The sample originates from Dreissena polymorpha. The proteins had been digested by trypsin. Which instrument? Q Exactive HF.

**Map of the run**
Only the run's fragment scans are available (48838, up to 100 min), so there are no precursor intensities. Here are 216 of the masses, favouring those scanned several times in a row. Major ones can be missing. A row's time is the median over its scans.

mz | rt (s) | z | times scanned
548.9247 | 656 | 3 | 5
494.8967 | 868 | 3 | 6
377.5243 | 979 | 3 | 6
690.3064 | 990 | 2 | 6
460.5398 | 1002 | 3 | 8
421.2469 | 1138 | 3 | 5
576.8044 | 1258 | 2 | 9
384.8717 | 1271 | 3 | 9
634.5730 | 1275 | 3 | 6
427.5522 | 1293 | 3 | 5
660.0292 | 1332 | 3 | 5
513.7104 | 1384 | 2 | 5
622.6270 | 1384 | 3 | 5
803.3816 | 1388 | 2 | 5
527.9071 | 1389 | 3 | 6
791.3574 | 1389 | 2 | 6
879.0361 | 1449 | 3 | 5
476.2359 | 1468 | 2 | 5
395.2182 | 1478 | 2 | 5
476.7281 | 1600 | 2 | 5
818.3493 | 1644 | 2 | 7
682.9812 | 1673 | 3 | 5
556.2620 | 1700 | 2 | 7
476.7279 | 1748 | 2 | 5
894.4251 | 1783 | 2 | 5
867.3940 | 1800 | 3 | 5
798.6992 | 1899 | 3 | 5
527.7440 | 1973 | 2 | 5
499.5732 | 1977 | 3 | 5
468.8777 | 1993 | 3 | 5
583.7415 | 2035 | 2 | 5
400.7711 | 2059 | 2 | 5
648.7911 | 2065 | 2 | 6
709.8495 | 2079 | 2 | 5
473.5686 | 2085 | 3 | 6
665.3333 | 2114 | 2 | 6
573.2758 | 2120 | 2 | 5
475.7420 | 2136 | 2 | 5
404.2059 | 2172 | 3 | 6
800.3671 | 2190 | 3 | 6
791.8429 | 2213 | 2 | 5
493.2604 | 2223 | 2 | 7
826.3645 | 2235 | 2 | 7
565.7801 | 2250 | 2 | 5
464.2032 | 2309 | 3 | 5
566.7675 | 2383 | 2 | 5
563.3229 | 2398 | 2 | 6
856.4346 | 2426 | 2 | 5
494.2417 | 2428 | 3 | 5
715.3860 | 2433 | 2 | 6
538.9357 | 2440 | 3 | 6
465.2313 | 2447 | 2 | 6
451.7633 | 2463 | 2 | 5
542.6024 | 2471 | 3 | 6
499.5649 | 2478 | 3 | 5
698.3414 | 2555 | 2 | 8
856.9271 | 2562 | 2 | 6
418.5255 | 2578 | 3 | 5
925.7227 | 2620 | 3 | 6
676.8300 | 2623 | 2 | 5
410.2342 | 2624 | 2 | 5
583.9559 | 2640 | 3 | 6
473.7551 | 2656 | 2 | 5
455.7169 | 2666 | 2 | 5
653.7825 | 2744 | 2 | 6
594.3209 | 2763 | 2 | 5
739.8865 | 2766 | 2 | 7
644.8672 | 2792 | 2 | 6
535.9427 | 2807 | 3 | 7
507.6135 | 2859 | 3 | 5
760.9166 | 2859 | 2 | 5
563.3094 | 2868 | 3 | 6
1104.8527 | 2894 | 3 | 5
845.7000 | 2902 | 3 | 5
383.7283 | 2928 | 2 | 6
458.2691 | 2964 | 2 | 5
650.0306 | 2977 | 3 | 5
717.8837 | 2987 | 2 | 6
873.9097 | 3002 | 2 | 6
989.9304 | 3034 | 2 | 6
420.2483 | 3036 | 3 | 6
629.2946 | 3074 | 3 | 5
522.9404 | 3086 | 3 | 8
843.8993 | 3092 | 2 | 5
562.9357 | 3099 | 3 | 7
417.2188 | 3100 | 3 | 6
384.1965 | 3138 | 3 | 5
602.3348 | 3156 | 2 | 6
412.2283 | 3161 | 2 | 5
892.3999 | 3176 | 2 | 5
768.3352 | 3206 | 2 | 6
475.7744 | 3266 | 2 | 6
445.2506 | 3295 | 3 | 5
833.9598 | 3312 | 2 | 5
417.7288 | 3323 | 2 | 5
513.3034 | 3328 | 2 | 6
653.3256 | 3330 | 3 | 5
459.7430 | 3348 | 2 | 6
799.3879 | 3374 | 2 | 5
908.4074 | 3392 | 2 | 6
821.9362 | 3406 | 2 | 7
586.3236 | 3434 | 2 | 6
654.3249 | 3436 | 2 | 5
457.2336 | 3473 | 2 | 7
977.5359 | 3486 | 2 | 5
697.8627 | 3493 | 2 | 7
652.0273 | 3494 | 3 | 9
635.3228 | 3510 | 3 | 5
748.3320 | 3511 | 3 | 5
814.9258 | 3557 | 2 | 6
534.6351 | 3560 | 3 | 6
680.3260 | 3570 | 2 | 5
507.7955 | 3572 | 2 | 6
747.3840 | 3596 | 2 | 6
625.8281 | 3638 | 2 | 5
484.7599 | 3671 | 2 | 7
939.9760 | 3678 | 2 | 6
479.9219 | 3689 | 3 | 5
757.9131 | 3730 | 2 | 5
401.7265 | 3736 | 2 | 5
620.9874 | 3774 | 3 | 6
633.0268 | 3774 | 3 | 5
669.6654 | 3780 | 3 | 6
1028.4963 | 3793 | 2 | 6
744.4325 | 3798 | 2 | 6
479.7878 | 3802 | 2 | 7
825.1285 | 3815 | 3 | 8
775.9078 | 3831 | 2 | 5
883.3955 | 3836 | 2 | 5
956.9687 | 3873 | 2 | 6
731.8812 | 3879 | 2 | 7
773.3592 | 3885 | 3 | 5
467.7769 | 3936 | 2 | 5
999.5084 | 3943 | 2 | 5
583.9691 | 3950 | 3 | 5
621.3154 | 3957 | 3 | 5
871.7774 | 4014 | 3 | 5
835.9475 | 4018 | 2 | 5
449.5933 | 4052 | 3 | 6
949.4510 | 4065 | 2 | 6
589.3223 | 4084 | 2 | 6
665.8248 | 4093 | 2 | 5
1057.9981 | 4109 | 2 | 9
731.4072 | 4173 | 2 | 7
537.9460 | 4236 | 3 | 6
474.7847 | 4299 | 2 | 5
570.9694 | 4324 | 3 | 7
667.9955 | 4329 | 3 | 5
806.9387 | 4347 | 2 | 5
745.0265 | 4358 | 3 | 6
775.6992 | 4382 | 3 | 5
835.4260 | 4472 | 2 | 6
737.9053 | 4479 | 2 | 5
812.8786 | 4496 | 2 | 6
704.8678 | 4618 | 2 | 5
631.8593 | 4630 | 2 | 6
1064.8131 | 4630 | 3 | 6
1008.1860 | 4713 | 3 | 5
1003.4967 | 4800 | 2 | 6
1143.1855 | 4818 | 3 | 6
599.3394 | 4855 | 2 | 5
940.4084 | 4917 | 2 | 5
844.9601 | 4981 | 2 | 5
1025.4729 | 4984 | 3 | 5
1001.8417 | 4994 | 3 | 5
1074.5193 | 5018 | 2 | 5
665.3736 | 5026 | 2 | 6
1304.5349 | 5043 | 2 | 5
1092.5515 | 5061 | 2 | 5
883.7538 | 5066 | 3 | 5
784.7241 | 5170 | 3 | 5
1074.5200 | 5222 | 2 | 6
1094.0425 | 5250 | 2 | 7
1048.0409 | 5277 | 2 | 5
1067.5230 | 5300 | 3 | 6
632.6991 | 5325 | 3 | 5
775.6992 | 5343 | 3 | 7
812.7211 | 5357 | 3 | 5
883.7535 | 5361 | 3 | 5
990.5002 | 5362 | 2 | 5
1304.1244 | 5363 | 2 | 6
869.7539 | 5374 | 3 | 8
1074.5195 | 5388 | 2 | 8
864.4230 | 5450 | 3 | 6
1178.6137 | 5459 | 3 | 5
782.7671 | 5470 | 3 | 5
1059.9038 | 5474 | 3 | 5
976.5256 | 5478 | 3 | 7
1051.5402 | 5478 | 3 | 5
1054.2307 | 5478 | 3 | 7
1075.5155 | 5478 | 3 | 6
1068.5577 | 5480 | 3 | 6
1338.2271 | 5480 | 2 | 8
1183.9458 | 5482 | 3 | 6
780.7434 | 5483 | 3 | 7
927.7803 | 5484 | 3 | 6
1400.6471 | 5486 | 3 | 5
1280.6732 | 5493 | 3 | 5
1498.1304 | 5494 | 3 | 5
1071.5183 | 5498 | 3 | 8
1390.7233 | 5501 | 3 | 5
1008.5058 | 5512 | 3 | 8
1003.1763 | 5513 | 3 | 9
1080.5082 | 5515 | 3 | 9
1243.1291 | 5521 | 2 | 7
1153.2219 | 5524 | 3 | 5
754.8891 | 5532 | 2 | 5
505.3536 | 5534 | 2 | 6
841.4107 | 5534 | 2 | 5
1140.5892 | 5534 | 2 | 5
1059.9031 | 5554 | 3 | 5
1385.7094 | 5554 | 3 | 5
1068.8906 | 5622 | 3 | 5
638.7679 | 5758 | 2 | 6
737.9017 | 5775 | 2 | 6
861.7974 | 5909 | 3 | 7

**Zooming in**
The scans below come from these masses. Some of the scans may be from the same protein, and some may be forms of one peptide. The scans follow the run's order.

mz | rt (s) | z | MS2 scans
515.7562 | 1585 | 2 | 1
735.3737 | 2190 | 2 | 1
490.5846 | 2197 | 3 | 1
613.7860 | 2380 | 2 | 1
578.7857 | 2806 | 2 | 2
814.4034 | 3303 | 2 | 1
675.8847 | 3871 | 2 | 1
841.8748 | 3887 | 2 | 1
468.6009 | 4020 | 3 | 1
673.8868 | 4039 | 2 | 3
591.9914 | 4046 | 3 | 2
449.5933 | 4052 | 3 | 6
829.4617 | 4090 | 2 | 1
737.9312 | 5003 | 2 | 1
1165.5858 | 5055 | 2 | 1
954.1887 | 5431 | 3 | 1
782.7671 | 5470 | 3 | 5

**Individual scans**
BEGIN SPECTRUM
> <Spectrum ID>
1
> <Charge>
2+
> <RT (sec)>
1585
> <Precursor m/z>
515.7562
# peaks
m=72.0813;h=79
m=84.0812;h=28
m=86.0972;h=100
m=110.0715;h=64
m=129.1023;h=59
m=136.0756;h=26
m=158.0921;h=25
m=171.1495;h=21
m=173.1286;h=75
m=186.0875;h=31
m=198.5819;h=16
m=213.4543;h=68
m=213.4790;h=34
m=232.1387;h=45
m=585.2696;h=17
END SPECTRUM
Hits:
1) NALFTHDGR (prob. 90%)
From: Serine-threonine kinase receptor-associated protein (DPMN_052672, A0A9D4CLP5)
Labelled peaks: 86.0972: immonium L/I, 110.0715: immonium H, 158.0921: a2, 186.0875: b2, 232.1387: y2, 585.2696: y5

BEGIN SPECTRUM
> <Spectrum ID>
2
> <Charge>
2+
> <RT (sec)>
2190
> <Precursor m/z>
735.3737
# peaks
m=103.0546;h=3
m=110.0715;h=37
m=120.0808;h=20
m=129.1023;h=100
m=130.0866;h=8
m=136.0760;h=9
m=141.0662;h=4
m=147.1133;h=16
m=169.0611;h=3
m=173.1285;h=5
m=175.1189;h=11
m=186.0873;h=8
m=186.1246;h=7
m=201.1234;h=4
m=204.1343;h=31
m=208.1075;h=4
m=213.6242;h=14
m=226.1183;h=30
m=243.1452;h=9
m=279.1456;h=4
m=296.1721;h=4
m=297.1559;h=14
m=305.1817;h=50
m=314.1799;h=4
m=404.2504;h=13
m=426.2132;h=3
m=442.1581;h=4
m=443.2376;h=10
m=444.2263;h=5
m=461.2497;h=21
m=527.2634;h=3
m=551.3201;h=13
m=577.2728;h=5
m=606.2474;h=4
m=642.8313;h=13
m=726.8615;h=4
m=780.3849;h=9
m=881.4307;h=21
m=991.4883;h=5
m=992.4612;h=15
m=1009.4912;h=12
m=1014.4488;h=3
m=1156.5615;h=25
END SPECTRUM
Hits:
1) ANKFQTNDFVTGK (prob. 99%)
From: alpha-L-fucosidase (DPMN_005268, A0A9D4MPY1)
Labelled peaks: 120.0808: immonium F, 129.1023: y1-H2O, 130.0866: y1-NH3, 147.1133: y1, 169.0611: b2-NH3, 173.1285: internal VT-CO, 186.0873: b2, 186.1246: y2-H2O, 201.1234: internal VT, 204.1343: y2, 243.1452: internal NK, 296.1721: b3-H2O, 297.1559: b3-NH3, 305.1817: y3, 314.1799: b3, 404.2504: y4, 443.2376: b4-H2O, 444.2263: b4-NH3, 461.2497: b4, 551.3201: y5, 642.8313: y11++, 726.8615: parent-NH3++, 780.3849: y7, 881.4307: y8, 991.4883: y9-H2O, 992.4612: y9-NH3, 1009.4912: y9, 1156.5615: y10

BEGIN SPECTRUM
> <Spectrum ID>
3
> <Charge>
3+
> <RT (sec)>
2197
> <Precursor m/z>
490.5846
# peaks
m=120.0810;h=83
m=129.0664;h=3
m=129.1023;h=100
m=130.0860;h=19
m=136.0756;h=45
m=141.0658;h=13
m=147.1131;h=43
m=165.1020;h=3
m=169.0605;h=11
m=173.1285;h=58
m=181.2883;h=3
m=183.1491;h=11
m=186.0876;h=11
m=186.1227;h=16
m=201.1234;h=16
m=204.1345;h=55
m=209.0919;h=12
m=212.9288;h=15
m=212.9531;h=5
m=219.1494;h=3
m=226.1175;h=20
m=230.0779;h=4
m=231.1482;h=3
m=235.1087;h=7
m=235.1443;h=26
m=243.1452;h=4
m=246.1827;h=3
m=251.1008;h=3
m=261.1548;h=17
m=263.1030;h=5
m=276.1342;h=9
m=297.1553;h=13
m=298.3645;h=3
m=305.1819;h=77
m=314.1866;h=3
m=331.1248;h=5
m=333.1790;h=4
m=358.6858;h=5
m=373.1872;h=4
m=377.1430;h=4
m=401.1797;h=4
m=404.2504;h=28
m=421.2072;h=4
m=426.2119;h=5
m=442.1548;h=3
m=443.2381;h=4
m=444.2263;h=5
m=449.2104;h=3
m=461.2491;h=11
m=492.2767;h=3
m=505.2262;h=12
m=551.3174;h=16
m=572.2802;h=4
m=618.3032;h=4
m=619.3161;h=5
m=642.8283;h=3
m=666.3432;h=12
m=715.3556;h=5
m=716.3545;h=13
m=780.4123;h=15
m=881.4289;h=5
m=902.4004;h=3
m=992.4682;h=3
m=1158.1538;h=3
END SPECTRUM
The same neutral mass as scan 2, in a different charge state and at about the same time. Recurring here: that scan's b4, y1, y2, y3, y4, y5, y8 and y11++.
Hits:
1) ANKFQTNDFVTGK (prob. 99%)
From: alpha-L-fucosidase (DPMN_005268, A0A9D4MPY1)
Labelled peaks: 120.0810: immonium F, 129.1023: y1-H2O, 130.0860: y1-NH3, 147.1131: y1, 169.0605: b2-NH3, 173.1285: internal VT-CO, 186.0876: b2, 186.1227: y2-H2O, 201.1234: internal VT, 204.1345: y2, 230.0779: internal ND, 235.1087: internal DF-CO, 243.1452: internal NK, 263.1030: internal DF, 276.1342: internal FQ, 297.1553: b3-NH3, 305.1819: y3, 314.1866: b3, 331.1248: internal TND, 377.1430: internal NDF, 404.2504: y4, 443.2381: b4-H2O, 444.2263: b4-NH3, 461.2491: b4, 551.3174: y5, 572.2802: b5-NH3, 642.8283: y11++, 666.3432: y6, 881.4289: y8, 902.4004: b8-NH3, 992.4682: y9-NH3

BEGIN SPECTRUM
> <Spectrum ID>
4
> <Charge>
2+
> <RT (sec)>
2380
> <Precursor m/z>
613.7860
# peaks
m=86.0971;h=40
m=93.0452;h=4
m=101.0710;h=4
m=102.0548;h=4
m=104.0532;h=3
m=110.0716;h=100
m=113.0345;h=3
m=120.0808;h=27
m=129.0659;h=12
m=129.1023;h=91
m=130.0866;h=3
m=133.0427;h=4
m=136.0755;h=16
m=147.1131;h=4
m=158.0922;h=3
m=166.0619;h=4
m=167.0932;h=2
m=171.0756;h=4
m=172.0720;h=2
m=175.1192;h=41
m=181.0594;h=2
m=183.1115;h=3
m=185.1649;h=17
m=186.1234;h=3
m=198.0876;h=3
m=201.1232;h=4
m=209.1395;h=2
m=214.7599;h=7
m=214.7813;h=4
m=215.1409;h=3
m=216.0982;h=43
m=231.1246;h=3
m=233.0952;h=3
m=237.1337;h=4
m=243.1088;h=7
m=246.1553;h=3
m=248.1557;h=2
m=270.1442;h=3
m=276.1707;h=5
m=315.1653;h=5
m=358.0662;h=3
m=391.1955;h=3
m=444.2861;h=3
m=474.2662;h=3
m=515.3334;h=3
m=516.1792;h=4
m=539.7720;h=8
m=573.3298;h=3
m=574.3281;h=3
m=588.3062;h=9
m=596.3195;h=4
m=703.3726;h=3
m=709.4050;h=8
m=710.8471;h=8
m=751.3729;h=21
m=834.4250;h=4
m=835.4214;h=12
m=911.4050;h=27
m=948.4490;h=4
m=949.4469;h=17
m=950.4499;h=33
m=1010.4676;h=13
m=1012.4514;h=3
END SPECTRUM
Hits:
1) TNVC(cam)YNALDR with an M+1 precursor (prob. 99%)
From: Acetyl-coenzyme A synthetase (DPMN_081476, A0A9D3Y8W3)
Labelled peaks: 86.0971: immonium L/I, 133.0427: immonium C(cam), 136.0755: immonium Y, 158.0922: y1-NH3, 175.1192: y1, 198.0876: b2-H2O, 216.0982: b2, 315.1653: b3, 474.2662: y4, 588.3062: y5, 751.3729: y6, 911.4050: y7, 1010.4676: y8

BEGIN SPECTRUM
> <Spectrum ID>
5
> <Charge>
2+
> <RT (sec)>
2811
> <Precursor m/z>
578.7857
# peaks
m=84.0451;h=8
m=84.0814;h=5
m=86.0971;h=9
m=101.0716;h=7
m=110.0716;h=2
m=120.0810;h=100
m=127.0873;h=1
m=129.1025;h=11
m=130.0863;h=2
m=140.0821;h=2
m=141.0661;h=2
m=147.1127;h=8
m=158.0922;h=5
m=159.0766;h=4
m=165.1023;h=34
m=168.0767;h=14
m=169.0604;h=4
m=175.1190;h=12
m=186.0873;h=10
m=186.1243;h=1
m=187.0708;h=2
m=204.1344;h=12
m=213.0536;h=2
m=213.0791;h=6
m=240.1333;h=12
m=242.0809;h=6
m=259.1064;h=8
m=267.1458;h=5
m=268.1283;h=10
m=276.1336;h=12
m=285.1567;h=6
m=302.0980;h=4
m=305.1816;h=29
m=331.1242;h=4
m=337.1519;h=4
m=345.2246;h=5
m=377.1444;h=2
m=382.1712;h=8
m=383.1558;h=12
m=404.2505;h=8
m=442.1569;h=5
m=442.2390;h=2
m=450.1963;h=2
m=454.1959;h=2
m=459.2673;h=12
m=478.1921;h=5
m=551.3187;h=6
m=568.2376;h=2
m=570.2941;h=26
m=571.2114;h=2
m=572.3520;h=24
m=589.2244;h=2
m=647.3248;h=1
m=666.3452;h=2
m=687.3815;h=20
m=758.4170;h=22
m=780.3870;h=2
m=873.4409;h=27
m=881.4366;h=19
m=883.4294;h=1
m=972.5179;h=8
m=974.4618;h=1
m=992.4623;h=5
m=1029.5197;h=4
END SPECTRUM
Compared with scan 3, the neutral mass is about 313.18 Da lighter. Shared peaks include scan 3's y1, y2, y3, y4, y5, y6 and y8.
Hits:
1) FQTNDFVTGK (prob. 99%)
From: alpha-L-fucosidase (DPMN_005268, A0A9D4MPY1)
Labelled peaks: 84.0451: immonium Q-NH3, 84.0814: immonium K-NH3, 101.0716: immonium Q, 120.0810: immonium F, 129.1025: y1-H2O, 130.0863: y1-NH3, 147.1127: y1, 186.1243: y2-H2O, 204.1344: y2, 259.1064: b2-NH3, 276.1336: b2, 305.1816: y3, 331.1242: internal TND, 377.1444: internal NDF, 404.2505: y4, 478.1921: internal TNDF, 551.3187: y5, 589.2244: b5-NH3, 666.3452: y6, 780.3870: y7, 881.4366: y8
Probably mixed in: QGVDADINGLR (2+), giving 175.1190: y1, 186.0873: b2, 285.1567: b3, 345.2246: y3, 459.2673: y4, 572.3520: y5, 687.3815: y6, 758.4170: y7, 873.4409: y8

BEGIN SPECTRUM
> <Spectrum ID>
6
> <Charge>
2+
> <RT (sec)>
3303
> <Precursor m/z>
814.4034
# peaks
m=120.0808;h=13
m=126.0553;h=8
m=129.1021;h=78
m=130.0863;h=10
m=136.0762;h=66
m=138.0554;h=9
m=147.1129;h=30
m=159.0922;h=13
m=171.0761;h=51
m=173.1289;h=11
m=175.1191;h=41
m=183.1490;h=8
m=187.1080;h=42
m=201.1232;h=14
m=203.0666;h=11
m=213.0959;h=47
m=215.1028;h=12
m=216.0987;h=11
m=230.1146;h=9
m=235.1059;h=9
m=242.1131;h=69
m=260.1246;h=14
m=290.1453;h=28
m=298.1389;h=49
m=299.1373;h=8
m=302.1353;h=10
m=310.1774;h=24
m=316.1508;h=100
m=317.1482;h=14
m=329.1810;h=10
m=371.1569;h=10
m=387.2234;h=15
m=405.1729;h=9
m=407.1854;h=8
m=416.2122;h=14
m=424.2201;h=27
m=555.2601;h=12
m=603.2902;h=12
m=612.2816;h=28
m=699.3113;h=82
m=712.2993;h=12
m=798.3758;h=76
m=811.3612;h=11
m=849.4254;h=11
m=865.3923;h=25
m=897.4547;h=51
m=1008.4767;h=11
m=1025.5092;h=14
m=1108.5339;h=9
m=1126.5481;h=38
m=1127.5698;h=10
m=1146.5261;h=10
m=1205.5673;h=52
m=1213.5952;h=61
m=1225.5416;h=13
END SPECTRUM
Hits:
1) ISDVSTQVVSGMNYK (prob. 99%)
From: Cystatin domain-containing protein (DPMN_095017, A0A9D4L8G9)
Labelled peaks: 129.1021: y1-H2O, 130.0863: y1-NH3, 136.0762: immonium Y, 147.1129: y1, 173.1289: a2, 187.1080: internal VS, 201.1232: b2, 203.0666: internal SD, 215.1028: internal DV, 230.1146: internal TQ, 298.1389: b3-H2O, 299.1373: internal STQ-H2O, 302.1353: internal SDV, 310.1774: y2, 316.1508: b3, 317.1482: internal STQ, 329.1810: internal TQV, 407.1854: y3-NH3, 416.2122: internal VSTQ, 424.2201: y3, 555.2601: y4, 603.2902: b6, 612.2816: y5, 699.3113: y6, 798.3758: y7, 897.4547: y8, 1008.4767: y9-NH3, 1025.5092: y9, 1108.5339: y10-H2O, 1126.5481: y10, 1213.5952: y11

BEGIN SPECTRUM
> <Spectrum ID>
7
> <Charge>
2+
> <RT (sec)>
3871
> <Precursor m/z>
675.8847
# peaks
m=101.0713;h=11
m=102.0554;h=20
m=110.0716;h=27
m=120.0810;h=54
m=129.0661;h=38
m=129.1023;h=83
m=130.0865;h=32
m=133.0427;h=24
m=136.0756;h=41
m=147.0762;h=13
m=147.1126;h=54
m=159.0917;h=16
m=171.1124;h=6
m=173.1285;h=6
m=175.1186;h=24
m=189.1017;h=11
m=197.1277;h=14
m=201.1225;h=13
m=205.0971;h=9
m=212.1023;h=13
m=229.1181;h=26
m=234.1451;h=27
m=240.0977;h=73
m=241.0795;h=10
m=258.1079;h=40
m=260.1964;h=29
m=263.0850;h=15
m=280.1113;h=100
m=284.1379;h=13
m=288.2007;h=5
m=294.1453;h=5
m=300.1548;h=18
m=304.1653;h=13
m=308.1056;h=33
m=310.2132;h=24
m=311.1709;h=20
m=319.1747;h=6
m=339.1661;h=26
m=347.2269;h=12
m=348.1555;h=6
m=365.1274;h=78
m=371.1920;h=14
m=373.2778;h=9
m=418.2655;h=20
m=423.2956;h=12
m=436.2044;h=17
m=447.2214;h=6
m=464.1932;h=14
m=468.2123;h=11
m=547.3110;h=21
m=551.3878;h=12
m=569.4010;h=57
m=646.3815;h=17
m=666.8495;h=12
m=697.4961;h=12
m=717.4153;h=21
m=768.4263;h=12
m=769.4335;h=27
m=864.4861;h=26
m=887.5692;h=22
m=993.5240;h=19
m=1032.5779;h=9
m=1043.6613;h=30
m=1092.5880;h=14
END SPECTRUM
Hits:
1) C(cam)FGVW(kyn)KPVLLK (prob. 90%)
From: Platelet-derived growth factor (PDGF) family profile domain-containing protein (DPMN_116218, A0A9D4QTC7)
Labelled peaks: 120.0810: immonium F, 129.1023: y1-H2O, 130.0865: y1-NH3, 133.0427: a1, 147.1126: y1, 159.0917: immonium W, 260.1964: y2, 280.1113: a2, 304.1653: internal FGV, 308.1056: b2, 310.2132: internal PVL, 365.1274: b3, 373.2778: y3, 423.2956: internal PVLL, 464.1932: b4, 569.4010: y5, 697.4961: y6, 887.5692: y7, 1043.6613: y9

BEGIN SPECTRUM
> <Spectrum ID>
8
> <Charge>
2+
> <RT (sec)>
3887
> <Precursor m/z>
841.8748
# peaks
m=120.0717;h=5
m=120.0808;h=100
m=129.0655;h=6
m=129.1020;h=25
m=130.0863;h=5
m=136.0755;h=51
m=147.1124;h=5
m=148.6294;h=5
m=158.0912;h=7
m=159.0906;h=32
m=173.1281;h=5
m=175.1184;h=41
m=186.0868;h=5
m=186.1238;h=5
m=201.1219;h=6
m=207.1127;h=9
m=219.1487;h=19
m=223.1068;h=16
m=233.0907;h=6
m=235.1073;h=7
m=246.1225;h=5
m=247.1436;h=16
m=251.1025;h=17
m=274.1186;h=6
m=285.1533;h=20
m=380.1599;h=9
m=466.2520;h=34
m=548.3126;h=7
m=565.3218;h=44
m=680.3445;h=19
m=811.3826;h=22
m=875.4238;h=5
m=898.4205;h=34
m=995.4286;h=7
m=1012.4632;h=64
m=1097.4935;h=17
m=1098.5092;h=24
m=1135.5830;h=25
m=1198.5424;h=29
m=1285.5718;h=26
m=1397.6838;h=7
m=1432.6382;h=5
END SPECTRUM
Hits:
1) YSFSWNSMDVGPHR (prob. 99%)
From: alpha-L-fucosidase (DPMN_005268, A0A9D4MPY1)
Labelled peaks: 120.0808: immonium F, 136.0755: immonium Y, 158.0912: y1-NH3, 159.0906: immonium W, 175.1184: y1, 207.1127: internal SF-CO, 223.1068: a2, 233.0907: b2-H2O, 235.1073: internal SF, 246.1225: internal SW-CO, 251.1025: b2, 274.1186: internal SW, 380.1599: b3-H2O, 466.2520: y4, 565.3218: y5, 680.3445: y6, 811.3826: y7, 898.4205: y8, 995.4286: y9-NH3, 1012.4632: y9, 1198.5424: y10, 1285.5718: y11, 1432.6382: y12

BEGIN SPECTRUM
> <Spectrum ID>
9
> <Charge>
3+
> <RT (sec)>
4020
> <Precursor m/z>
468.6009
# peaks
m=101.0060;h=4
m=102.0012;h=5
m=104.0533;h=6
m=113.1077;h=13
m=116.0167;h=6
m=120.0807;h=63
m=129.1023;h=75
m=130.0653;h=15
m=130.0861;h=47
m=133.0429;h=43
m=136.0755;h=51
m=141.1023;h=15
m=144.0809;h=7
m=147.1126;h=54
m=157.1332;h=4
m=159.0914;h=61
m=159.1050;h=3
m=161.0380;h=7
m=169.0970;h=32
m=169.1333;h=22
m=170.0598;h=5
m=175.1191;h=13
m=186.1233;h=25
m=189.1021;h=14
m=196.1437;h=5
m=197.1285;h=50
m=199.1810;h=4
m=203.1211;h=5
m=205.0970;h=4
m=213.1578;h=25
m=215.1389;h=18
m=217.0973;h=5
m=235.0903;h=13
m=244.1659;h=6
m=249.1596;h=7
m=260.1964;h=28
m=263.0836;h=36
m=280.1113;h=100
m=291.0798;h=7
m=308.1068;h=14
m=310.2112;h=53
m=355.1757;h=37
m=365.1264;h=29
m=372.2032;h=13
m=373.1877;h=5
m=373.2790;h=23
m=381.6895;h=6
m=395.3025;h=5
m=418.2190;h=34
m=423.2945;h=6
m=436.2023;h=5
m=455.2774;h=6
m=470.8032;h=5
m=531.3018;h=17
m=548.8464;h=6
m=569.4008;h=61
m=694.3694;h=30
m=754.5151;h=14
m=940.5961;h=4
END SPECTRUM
Compared with scan 7, the neutral mass is about 53.03 Da heavier. Recurring here: scan 7's b2, b3, y1, y2, y3 and y5. Shifted by that mass: that scan's y7 to 940.5961.
Hits:
1) C(cam)FGVWK(cam)PVLLK (prob. 90%)
From: Platelet-derived growth factor (PDGF) family profile domain-containing protein (DPMN_116218, A0A9D4QTC7)
Labelled peaks: 120.0807: immonium F, 129.1023: y1-H2O, 130.0861: y1-NH3, 133.0429: a1, 147.1126: y1, 159.0914: immonium W, 169.1333: internal PV-CO, 197.1285: internal PV, 205.0970: internal FG, 213.1578: internal VL, 260.1964: y2, 280.1113: a2, 308.1068: b2, 310.2112: internal PVL, 365.1264: b3, 372.2032: internal WK(cam), 373.2790: y3, 423.2945: internal PVLL, 470.8032: y7++, 548.8464: y9++, 569.4008: y5, 754.5151: y6, 940.5961: y7

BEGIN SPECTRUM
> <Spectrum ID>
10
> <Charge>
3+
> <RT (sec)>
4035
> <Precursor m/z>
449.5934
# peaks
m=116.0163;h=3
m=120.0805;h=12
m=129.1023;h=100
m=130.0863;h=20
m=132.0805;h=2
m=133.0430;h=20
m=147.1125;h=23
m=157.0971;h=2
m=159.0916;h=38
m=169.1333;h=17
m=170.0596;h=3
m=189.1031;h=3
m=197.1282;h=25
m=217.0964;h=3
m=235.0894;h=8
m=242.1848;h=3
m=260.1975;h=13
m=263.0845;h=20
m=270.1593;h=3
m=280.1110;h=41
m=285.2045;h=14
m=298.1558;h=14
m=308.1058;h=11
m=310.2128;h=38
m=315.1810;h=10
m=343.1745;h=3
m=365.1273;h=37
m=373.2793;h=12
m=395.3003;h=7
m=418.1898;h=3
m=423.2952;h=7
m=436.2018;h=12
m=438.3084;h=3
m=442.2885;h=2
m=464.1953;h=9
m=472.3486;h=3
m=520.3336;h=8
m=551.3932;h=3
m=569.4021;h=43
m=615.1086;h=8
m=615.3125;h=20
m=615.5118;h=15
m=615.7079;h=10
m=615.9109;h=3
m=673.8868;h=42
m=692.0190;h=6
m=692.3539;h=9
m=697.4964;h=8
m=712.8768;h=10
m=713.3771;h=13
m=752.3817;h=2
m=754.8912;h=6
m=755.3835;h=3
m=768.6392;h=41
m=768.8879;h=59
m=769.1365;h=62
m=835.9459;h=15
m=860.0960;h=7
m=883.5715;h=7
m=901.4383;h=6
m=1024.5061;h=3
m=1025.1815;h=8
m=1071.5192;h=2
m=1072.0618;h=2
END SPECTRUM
Compared with scan 9, the neutral mass is about 57.02 Da lighter. The peaks in common include that scan's b2, b3, y1, y2, y3 and y5. Moved by the same mass, divided by the ion's charge: that scan's y6 to 697.4964, y7 to 883.5715, y7++ to 442.2885, y9++ to 520.3336.
Hits:
1) C(cam)FGVWKPVLLK (prob. 99%)
From: Platelet-derived growth factor (PDGF) family profile domain-containing protein (DPMN_116218, A0A9D4QTC7)
Labelled peaks: 120.0805: immonium F, 129.1023: y1-H2O, 130.0863: y1-NH3, 133.0430: a1, 147.1125: y1, 159.0916: immonium W, 242.1848: y2-H2O, 260.1975: y2, 280.1110: a2, 285.2045: y5++, 308.1058: b2, 310.2128: internal PVL, 343.1745: internal GVW, 365.1273: b3, 373.2793: y3, 423.2952: internal PVLL, 436.2018: a4, 438.3084: internal KPVL, 442.2885: y7++, 464.1953: b4, 472.3486: y4, 520.3336: y9++, 569.4021: y5, 673.8868: parent++, 697.4964: y6, 883.5715: y7

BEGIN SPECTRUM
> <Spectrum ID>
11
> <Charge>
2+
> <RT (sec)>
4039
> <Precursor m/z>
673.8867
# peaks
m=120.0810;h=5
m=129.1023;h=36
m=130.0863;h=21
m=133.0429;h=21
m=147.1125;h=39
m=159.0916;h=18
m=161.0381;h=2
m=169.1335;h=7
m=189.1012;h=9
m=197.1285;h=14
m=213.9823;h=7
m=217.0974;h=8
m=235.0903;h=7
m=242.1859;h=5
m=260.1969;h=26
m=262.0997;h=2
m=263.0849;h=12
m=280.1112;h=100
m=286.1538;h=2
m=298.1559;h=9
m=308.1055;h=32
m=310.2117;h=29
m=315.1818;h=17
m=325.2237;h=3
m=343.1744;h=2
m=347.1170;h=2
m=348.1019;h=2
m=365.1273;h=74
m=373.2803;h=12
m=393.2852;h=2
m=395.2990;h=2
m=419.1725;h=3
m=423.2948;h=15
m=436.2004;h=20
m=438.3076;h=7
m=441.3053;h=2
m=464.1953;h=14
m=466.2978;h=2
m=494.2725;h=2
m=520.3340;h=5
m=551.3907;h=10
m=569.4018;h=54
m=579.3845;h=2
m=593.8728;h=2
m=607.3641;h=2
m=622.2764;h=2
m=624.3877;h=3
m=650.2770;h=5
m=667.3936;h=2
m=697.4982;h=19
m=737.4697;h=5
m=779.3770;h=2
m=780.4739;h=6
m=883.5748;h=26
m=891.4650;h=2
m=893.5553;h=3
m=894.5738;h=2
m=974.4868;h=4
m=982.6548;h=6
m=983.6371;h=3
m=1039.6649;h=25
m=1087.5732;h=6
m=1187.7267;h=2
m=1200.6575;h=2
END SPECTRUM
Same neutral mass as scan 10, in a different charge state and at about the same time. Recurring here: scan 10's b4, y1, y2, y3, y5, y6, y7 and y9++.
Hits:
1) C(cam)FGVWKPVLLK (prob. 99%)
From: Platelet-derived growth factor (PDGF) family profile domain-containing protein (DPMN_116218, A0A9D4QTC7)
Labelled peaks: 120.0810: immonium F, 129.1023: y1-H2O, 130.0863: y1-NH3, 133.0429: a1, 147.1125: y1, 159.0916: immonium W, 169.1335: internal PV-CO, 197.1285: internal PV, 242.1859: y2-H2O, 260.1969: y2, 280.1112: a2, 286.1538: internal VW, 308.1055: b2, 310.2117: internal PVL, 315.1818: internal WK, 325.2237: internal KPV, 343.1744: internal GVW, 347.1170: b3-H2O, 365.1273: b3, 373.2803: y3, 423.2948: internal PVLL, 436.2004: a4, 438.3076: internal KPVL, 464.1953: b4, 520.3340: y9++, 569.4018: y5, 593.8728: y10++, 622.2764: a5, 650.2770: b5, 697.4982: y6, 883.5748: y7, 974.4868: b8, 1039.6649: y9, 1087.5732: b9, 1200.6575: b10

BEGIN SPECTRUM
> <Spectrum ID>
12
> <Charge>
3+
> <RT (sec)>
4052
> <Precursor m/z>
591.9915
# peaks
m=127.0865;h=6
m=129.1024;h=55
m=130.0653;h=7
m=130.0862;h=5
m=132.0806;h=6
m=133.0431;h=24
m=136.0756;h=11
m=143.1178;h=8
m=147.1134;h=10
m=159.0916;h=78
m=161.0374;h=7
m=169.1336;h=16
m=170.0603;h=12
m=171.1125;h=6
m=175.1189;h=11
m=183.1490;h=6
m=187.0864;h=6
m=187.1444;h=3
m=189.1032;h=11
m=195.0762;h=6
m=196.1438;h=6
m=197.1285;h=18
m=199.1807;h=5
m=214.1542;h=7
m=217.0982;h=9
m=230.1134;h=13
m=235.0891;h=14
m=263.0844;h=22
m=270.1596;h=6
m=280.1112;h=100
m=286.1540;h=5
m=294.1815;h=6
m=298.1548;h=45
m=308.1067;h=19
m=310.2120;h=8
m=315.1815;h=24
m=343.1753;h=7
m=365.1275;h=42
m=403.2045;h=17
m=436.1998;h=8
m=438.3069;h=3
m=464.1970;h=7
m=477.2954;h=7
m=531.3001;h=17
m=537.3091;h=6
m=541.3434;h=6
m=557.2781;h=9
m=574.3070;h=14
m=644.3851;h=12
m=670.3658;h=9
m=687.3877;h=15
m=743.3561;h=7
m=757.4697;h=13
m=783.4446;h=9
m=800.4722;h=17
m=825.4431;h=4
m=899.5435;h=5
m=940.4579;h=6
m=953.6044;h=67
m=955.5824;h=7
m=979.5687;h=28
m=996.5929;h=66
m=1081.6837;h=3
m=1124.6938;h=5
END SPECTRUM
Compared with scan 9, this peptide measures about 370.17 Da heavier. Recurring here: that scan's b2 and b3. Shifted by that mass: that scan's y6 to 1124.6938 (y9 here).
Hits:
1) C(cam)FGVWKPVLLK(carb)NNR (prob. 90%)
From: Platelet-derived growth factor (PDGF) family profile domain-containing protein (DPMN_116218, A0A9D4QTC7)
Labelled peaks: 133.0431: a1, 159.0916: immonium W, 169.1336: internal PV-CO, 175.1189: y1, 197.1285: internal PV, 280.1112: a2, 286.1540: internal VW, 308.1067: b2, 310.2120: internal PVL, 315.1815: internal WK, 343.1753: internal GVW, 365.1275: b3, 403.2045: y3, 436.1998: a4, 438.3069: internal KPVL, 464.1970: b4, 557.2781: y4-NH3, 574.3070: y4, 670.3658: y5-NH3, 687.3877: y5, 783.4446: y6-NH3, 800.4722: y6, 899.5435: y7, 979.5687: y8-NH3, 996.5929: y8, 1124.6938: y9

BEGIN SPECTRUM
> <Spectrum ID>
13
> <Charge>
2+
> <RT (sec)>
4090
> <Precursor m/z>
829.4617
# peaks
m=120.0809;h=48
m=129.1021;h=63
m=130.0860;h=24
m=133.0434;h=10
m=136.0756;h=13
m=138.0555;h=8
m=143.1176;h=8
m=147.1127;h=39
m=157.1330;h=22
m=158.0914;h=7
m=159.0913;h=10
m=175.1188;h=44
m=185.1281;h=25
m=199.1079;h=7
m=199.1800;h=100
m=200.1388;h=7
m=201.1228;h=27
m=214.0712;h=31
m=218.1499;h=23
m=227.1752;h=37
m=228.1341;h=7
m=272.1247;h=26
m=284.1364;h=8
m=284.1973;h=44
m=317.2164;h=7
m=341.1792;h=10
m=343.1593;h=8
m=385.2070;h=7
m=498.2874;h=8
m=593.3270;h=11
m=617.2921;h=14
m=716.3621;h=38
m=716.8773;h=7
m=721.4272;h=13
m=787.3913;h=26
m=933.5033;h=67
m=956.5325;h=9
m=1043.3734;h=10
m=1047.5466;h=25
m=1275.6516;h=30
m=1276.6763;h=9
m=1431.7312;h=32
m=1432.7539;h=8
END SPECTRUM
Hits:
1) IIGVDLNPDKFEVAK (prob. 99%)
From: S-(hydroxymethyl)glutathione dehydrogenase (DPMN_032745, A0A9D4M778)
Labelled peaks: 120.0809: immonium F, 129.1021: y1-H2O, 130.0860: y1-NH3, 147.1127: y1, 199.1800: a2, 200.1388: y2-H2O, 201.1228: y2-NH3, 218.1499: y2, 227.1752: b2, 228.1341: internal LN, 272.1247: internal GVD, 284.1973: b3, 317.2164: y3, 341.1792: internal PDK, 343.1593: internal DLN, 385.2070: internal IGVD, 498.2874: b5, 593.3270: y5, 617.2921: internal PDKFE, 716.3621: internal PDKFEV, 721.4272: y6, 933.5033: y8, 1047.5466: y9, 1275.6516: y11, 1431.7312: y13

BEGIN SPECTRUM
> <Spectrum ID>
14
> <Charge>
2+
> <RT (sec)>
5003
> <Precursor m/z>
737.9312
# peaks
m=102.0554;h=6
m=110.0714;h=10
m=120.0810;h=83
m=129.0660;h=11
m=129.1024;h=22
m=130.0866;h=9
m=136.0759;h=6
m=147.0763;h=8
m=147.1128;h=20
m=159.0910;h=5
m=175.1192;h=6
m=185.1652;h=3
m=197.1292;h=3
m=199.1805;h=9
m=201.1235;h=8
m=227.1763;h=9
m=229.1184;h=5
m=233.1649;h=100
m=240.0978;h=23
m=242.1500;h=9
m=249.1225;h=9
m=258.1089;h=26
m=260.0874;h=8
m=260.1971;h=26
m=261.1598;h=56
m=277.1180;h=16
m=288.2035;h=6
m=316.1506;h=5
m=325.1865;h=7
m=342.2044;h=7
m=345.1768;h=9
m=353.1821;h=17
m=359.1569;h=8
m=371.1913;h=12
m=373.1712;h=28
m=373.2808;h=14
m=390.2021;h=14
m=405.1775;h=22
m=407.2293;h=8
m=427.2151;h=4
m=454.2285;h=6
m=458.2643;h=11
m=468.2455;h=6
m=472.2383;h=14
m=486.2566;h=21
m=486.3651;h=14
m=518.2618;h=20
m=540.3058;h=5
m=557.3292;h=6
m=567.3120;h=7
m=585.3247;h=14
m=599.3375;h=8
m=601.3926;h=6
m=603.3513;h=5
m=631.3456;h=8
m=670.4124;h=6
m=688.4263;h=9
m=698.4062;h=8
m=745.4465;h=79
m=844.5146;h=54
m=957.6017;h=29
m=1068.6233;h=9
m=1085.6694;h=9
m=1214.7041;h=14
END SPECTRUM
Hits:
1) LFEQLVGSDLILK (prob. 99%)
From: Platelet-derived growth factor (PDGF) family profile domain-containing protein (DPMN_116218, A0A9D4QTC7)
Labelled peaks: 102.0554: immonium E, 120.0810: immonium F, 129.1024: y1-H2O, 130.0866: y1-NH3, 147.1128: y1, 199.1805: internal LI-CO, 201.1235: internal DL-CO, 227.1763: internal LI, 229.1184: internal DL, 233.1649: a2, 240.0978: internal EQ-H2O, 242.1500: internal QL, 249.1225: internal FE-CO, 258.1089: internal EQ, 260.0874: internal GSD, 260.1971: y2, 261.1598: b2, 277.1180: internal FE, 316.1506: internal SDL, 342.2044: internal DLI, 353.1821: internal EQL-H2O, 359.1569: internal VGSD, 371.1913: internal EQL, 373.1712: internal GSDL, 373.2808: y3, 390.2021: b3, 405.1775: internal FEQ, 486.3651: y4, 518.2618: b4, 599.3375: y11-NH3++, 601.3926: y5, 603.3513: a5, 631.3456: b5, 670.4124: y6-H2O, 688.4263: y6, 745.4465: y7, 844.5146: y8, 957.6017: y9, 1068.6233: y10-NH3, 1214.7041: y11

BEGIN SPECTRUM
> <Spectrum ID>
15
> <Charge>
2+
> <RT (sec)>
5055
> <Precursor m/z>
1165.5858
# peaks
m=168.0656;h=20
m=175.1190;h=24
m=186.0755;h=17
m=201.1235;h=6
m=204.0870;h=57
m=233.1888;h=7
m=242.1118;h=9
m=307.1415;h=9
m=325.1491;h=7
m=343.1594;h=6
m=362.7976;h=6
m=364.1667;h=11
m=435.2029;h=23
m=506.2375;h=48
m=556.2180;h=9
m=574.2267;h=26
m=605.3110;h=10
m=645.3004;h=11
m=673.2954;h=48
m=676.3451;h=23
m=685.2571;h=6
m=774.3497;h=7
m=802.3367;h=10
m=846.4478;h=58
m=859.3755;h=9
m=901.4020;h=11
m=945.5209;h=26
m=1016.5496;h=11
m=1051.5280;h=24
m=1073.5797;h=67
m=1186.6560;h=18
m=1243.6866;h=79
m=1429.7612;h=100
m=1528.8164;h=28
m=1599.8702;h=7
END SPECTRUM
Hits:
1) VEPGSTC(cam)AVWGLGAVGLAVAAGC(cam)K (prob. 99%)
From: S-(hydroxymethyl)glutathione dehydrogenase (DPMN_032745, A0A9D4M778)
Labelled peaks: 201.1235: a2, 242.1118: internal PGS, 307.1415: y2, 343.1594: internal PGST, 364.1667: y3, 435.2029: y4, 506.2375: y5, 574.2267: internal PGSTC(cam)A, 605.3110: y6, 676.3451: y7, 774.3497: a8, 802.3367: b8, 846.4478: y9, 901.4020: b9, 945.5209: y10, 1016.5496: y11, 1051.5280: y22++, 1073.5797: y12, 1186.6560: y13, 1243.6866: y14, 1429.7612: y15, 1528.8164: y16, 1599.8702: y17

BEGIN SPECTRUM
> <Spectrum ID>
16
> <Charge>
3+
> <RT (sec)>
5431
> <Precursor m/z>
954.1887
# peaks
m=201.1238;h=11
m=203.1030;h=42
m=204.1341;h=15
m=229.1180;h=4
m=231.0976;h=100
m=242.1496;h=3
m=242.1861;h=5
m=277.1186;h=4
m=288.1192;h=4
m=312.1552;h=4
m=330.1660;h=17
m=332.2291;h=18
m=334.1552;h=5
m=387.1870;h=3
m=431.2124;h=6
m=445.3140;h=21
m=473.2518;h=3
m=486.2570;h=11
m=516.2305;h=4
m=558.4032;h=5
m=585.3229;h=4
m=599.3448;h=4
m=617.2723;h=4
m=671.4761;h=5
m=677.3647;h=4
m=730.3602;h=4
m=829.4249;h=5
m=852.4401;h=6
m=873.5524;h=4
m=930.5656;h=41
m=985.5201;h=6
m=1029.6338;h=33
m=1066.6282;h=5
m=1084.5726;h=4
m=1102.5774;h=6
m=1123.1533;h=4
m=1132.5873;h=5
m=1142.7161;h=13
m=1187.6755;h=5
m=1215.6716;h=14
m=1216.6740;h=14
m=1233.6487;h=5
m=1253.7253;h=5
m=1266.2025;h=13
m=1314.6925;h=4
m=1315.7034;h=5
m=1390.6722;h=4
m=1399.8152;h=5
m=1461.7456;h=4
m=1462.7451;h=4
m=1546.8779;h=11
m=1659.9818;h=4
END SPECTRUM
Hits:
1) TEVTGEIDLDKLFEQLVGSDLILKGK (prob. 99%)
From: Platelet-derived growth factor (PDGF) family profile domain-containing protein (DPMN_116218, A0A9D4QTC7)
Labelled peaks: 201.1238: internal VT, 203.1030: a2, 204.1341: y2, 229.1180: internal EV, 231.0976: b2, 242.1496: internal QL, 242.1861: internal KL, 277.1186: internal FE, 288.1192: internal TGE, 312.1552: b3-H2O, 330.1660: b3, 332.2291: y3, 387.1870: internal EVTG, 431.2124: b4, 445.3140: y4, 558.4032: y5, 617.2723: b6, 671.4761: y6, 730.3602: b7, 873.5524: y8, 930.5656: y9, 985.5201: b18-H2O++, 1029.6338: y10, 1142.7161: y11, 1215.6716: y22++, 1253.7253: y12-NH3, 1266.2025: y23++, 1314.6925: b12, 1315.7034: b12 isotope, 1399.8152: y13, 1461.7456: b13, 1462.7451: b13 isotope, 1546.8779: y14, 1659.9818: y15

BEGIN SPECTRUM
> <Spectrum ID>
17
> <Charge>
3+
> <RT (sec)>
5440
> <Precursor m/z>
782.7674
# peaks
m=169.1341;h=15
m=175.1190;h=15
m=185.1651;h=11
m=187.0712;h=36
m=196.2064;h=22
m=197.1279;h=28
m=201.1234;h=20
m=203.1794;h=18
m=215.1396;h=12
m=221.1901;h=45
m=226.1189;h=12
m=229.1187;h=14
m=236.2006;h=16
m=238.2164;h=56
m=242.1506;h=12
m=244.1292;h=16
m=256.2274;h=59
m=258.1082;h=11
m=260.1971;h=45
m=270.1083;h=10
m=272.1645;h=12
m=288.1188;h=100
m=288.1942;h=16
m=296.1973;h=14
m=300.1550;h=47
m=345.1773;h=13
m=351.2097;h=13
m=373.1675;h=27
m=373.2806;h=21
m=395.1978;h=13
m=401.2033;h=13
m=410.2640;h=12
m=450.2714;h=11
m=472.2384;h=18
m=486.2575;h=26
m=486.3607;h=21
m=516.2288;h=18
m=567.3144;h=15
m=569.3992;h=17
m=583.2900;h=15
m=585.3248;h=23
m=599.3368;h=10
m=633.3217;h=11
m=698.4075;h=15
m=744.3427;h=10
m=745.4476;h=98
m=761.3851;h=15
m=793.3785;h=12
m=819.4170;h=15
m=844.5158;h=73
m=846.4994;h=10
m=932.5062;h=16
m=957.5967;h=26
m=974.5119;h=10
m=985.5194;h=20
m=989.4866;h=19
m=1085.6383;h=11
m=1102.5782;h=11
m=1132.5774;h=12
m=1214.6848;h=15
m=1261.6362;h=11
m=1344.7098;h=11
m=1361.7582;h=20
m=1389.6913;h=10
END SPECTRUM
Against scan 14, the neutral mass is about 871.43 Da heavier. Shared peaks include that scan's y2, y3, y4, y7, y8, y9 and y11. Moved by the same mass: that scan's b2 to 1132.5774 (b10 here), b3 to 1261.6362 (b11 here), b4 to 1389.6913 (b12 here).
Hits:
1) TGEIDLDKLFEQLVGSDLILK (prob. 99%)
From: Platelet-derived growth factor (PDGF) family profile domain-containing protein (DPMN_116218, A0A9D4QTC7)
Labelled peaks: 226.1189: internal VGS-H2O, 244.1292: internal VGS, 260.1971: y2, 270.1083: b3-H2O, 288.1188: b3, 300.1550: internal GEI, 373.2806: y3, 401.2033: b4, 472.2384: internal DLDK, 486.3607: y4, 516.2288: b5, 599.3368: y11-NH3++, 744.3427: b7, 745.4476: y7, 844.5158: y8, 957.5967: y9, 985.5194: b9, 1085.6383: y10, 1132.5774: b10, 1214.6848: y11, 1261.6362: b11, 1361.7582: y12, 1389.6913: b12

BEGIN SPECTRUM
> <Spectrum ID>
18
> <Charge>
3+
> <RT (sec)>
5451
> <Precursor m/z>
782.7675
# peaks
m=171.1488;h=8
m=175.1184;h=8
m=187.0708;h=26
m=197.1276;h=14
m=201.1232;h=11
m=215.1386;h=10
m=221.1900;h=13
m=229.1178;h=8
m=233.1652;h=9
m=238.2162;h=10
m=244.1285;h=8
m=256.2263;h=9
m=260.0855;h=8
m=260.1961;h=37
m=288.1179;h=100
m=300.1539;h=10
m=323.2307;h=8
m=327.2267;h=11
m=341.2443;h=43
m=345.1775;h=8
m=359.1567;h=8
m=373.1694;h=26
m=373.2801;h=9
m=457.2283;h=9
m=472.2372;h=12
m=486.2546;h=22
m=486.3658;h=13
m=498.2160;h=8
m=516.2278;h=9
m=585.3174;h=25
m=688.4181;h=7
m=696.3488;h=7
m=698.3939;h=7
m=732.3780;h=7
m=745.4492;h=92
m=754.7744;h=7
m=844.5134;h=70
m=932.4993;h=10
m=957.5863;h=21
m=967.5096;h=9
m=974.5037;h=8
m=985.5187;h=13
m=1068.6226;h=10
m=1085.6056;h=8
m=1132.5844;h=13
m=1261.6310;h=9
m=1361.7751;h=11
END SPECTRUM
Same precursor as scan 17 and at about the same time. The peaks in common include scan 17's b11, y2, y3, y4, y7, y8, y9 and y12.
Hits:
1) TGEIDLDKLFEQLVGSDLILK (prob. 99%)
From: Platelet-derived growth factor (PDGF) family profile domain-containing protein (DPMN_116218, A0A9D4QTC7)
Labelled peaks: 187.0708: internal GE, 201.1232: internal ID-CO, 229.1178: internal ID, 244.1285: internal DK, 260.0855: internal GSD, 260.1961: y2, 288.1179: b3, 300.1539: internal GEI, 359.1567: internal VGSD, 373.1694: internal GSDL, 373.2801: y3, 457.2283: internal IDLD, 472.2372: internal DLDK, 486.3658: y4, 498.2160: b5-H2O, 516.2278: b5, 688.4181: y6, 745.4492: y7, 844.5134: y8, 957.5863: y9, 967.5096: b9-H2O, 985.5187: b9, 1068.6226: y10-NH3, 1085.6056: y19-H2O++, 1132.5844: b10, 1261.6310: b11, 1361.7751: y12

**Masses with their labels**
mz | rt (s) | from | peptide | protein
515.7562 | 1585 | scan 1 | NALFTHDGR | Serine-threonine kinase receptor-associated protein (A0A9D4CLP5)
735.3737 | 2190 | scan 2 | ANKFQTNDFVTGK | alpha-L-fucosidase (A0A9D4MPY1)
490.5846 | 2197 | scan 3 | ANKFQTNDFVTGK | alpha-L-fucosidase (A0A9D4MPY1)
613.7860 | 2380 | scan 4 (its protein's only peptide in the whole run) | TNVC(cam)YNALDR with an M+1 precursor | Acetyl-coenzyme A synthetase (A0A9D3Y8W3) (rests on one peptide)
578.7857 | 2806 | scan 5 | FQTNDFVTGK | alpha-L-fucosidase (A0A9D4MPY1)
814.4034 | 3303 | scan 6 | ISDVSTQVVSGMNYK | Cystatin domain-containing protein (A0A9D4L8G9)
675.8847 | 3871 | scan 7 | C(cam)FGVW(kyn)KPVLLK | Platelet-derived growth factor (PDGF) family profile domain-containing protein (A0A9D4QTC7)
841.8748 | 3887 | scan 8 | YSFSWNSMDVGPHR | alpha-L-fucosidase (A0A9D4MPY1)
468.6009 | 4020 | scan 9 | C(cam)FGVWK(cam)PVLLK | Platelet-derived growth factor (PDGF) family profile domain-containing protein (A0A9D4QTC7)
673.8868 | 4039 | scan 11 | C(cam)FGVWKPVLLK | Platelet-derived growth factor (PDGF) family profile domain-containing protein (A0A9D4QTC7)
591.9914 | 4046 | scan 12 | C(cam)FGVWKPVLLK(carb)NNR | Platelet-derived growth factor (PDGF) family profile domain-containing protein (A0A9D4QTC7)
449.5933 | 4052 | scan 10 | C(cam)FGVWKPVLLK | Platelet-derived growth factor (PDGF) family profile domain-containing protein (A0A9D4QTC7)
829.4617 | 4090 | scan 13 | IIGVDLNPDKFEVAK | S-(hydroxymethyl)glutathione dehydrogenase (A0A9D4M778)
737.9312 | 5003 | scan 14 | LFEQLVGSDLILK | Platelet-derived growth factor (PDGF) family profile domain-containing protein (A0A9D4QTC7)
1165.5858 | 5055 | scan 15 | VEPGSTC(cam)AVWGLGAVGLAVAAGC(cam)K | S-(hydroxymethyl)glutathione dehydrogenase (A0A9D4M778)
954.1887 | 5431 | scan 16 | TEVTGEIDLDKLFEQLVGSDLILKGK | Platelet-derived growth factor (PDGF) family profile domain-containing protein (A0A9D4QTC7)
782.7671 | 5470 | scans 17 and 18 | TGEIDLDKLFEQLVGSDLILK | Platelet-derived growth factor (PDGF) family profile domain-containing protein (A0A9D4QTC7)

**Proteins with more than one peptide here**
- Scans 2, 3, 5 and 8: 3 peptides of alpha-L-fucosidase (DPMN_005268, A0A9D4MPY1). These scans cover residues 121-134 and 171-183 of its 302 residues.
- Scans 7, 9, 10, 11, 12, 14, 16, 17 and 18: 5 peptides of Platelet-derived growth factor (PDGF) family profile domain-containing protein (DPMN_116218, A0A9D4QTC7). These scans cover residues 239-264 and 341-354 of its 363 residues.
- Scans 13 and 15: 2 peptides of S-(hydroxymethyl)glutathione dehydrogenase (DPMN_032745, A0A9D4M778). These scans cover residues 191-214 and 221-235 of its 377 residues.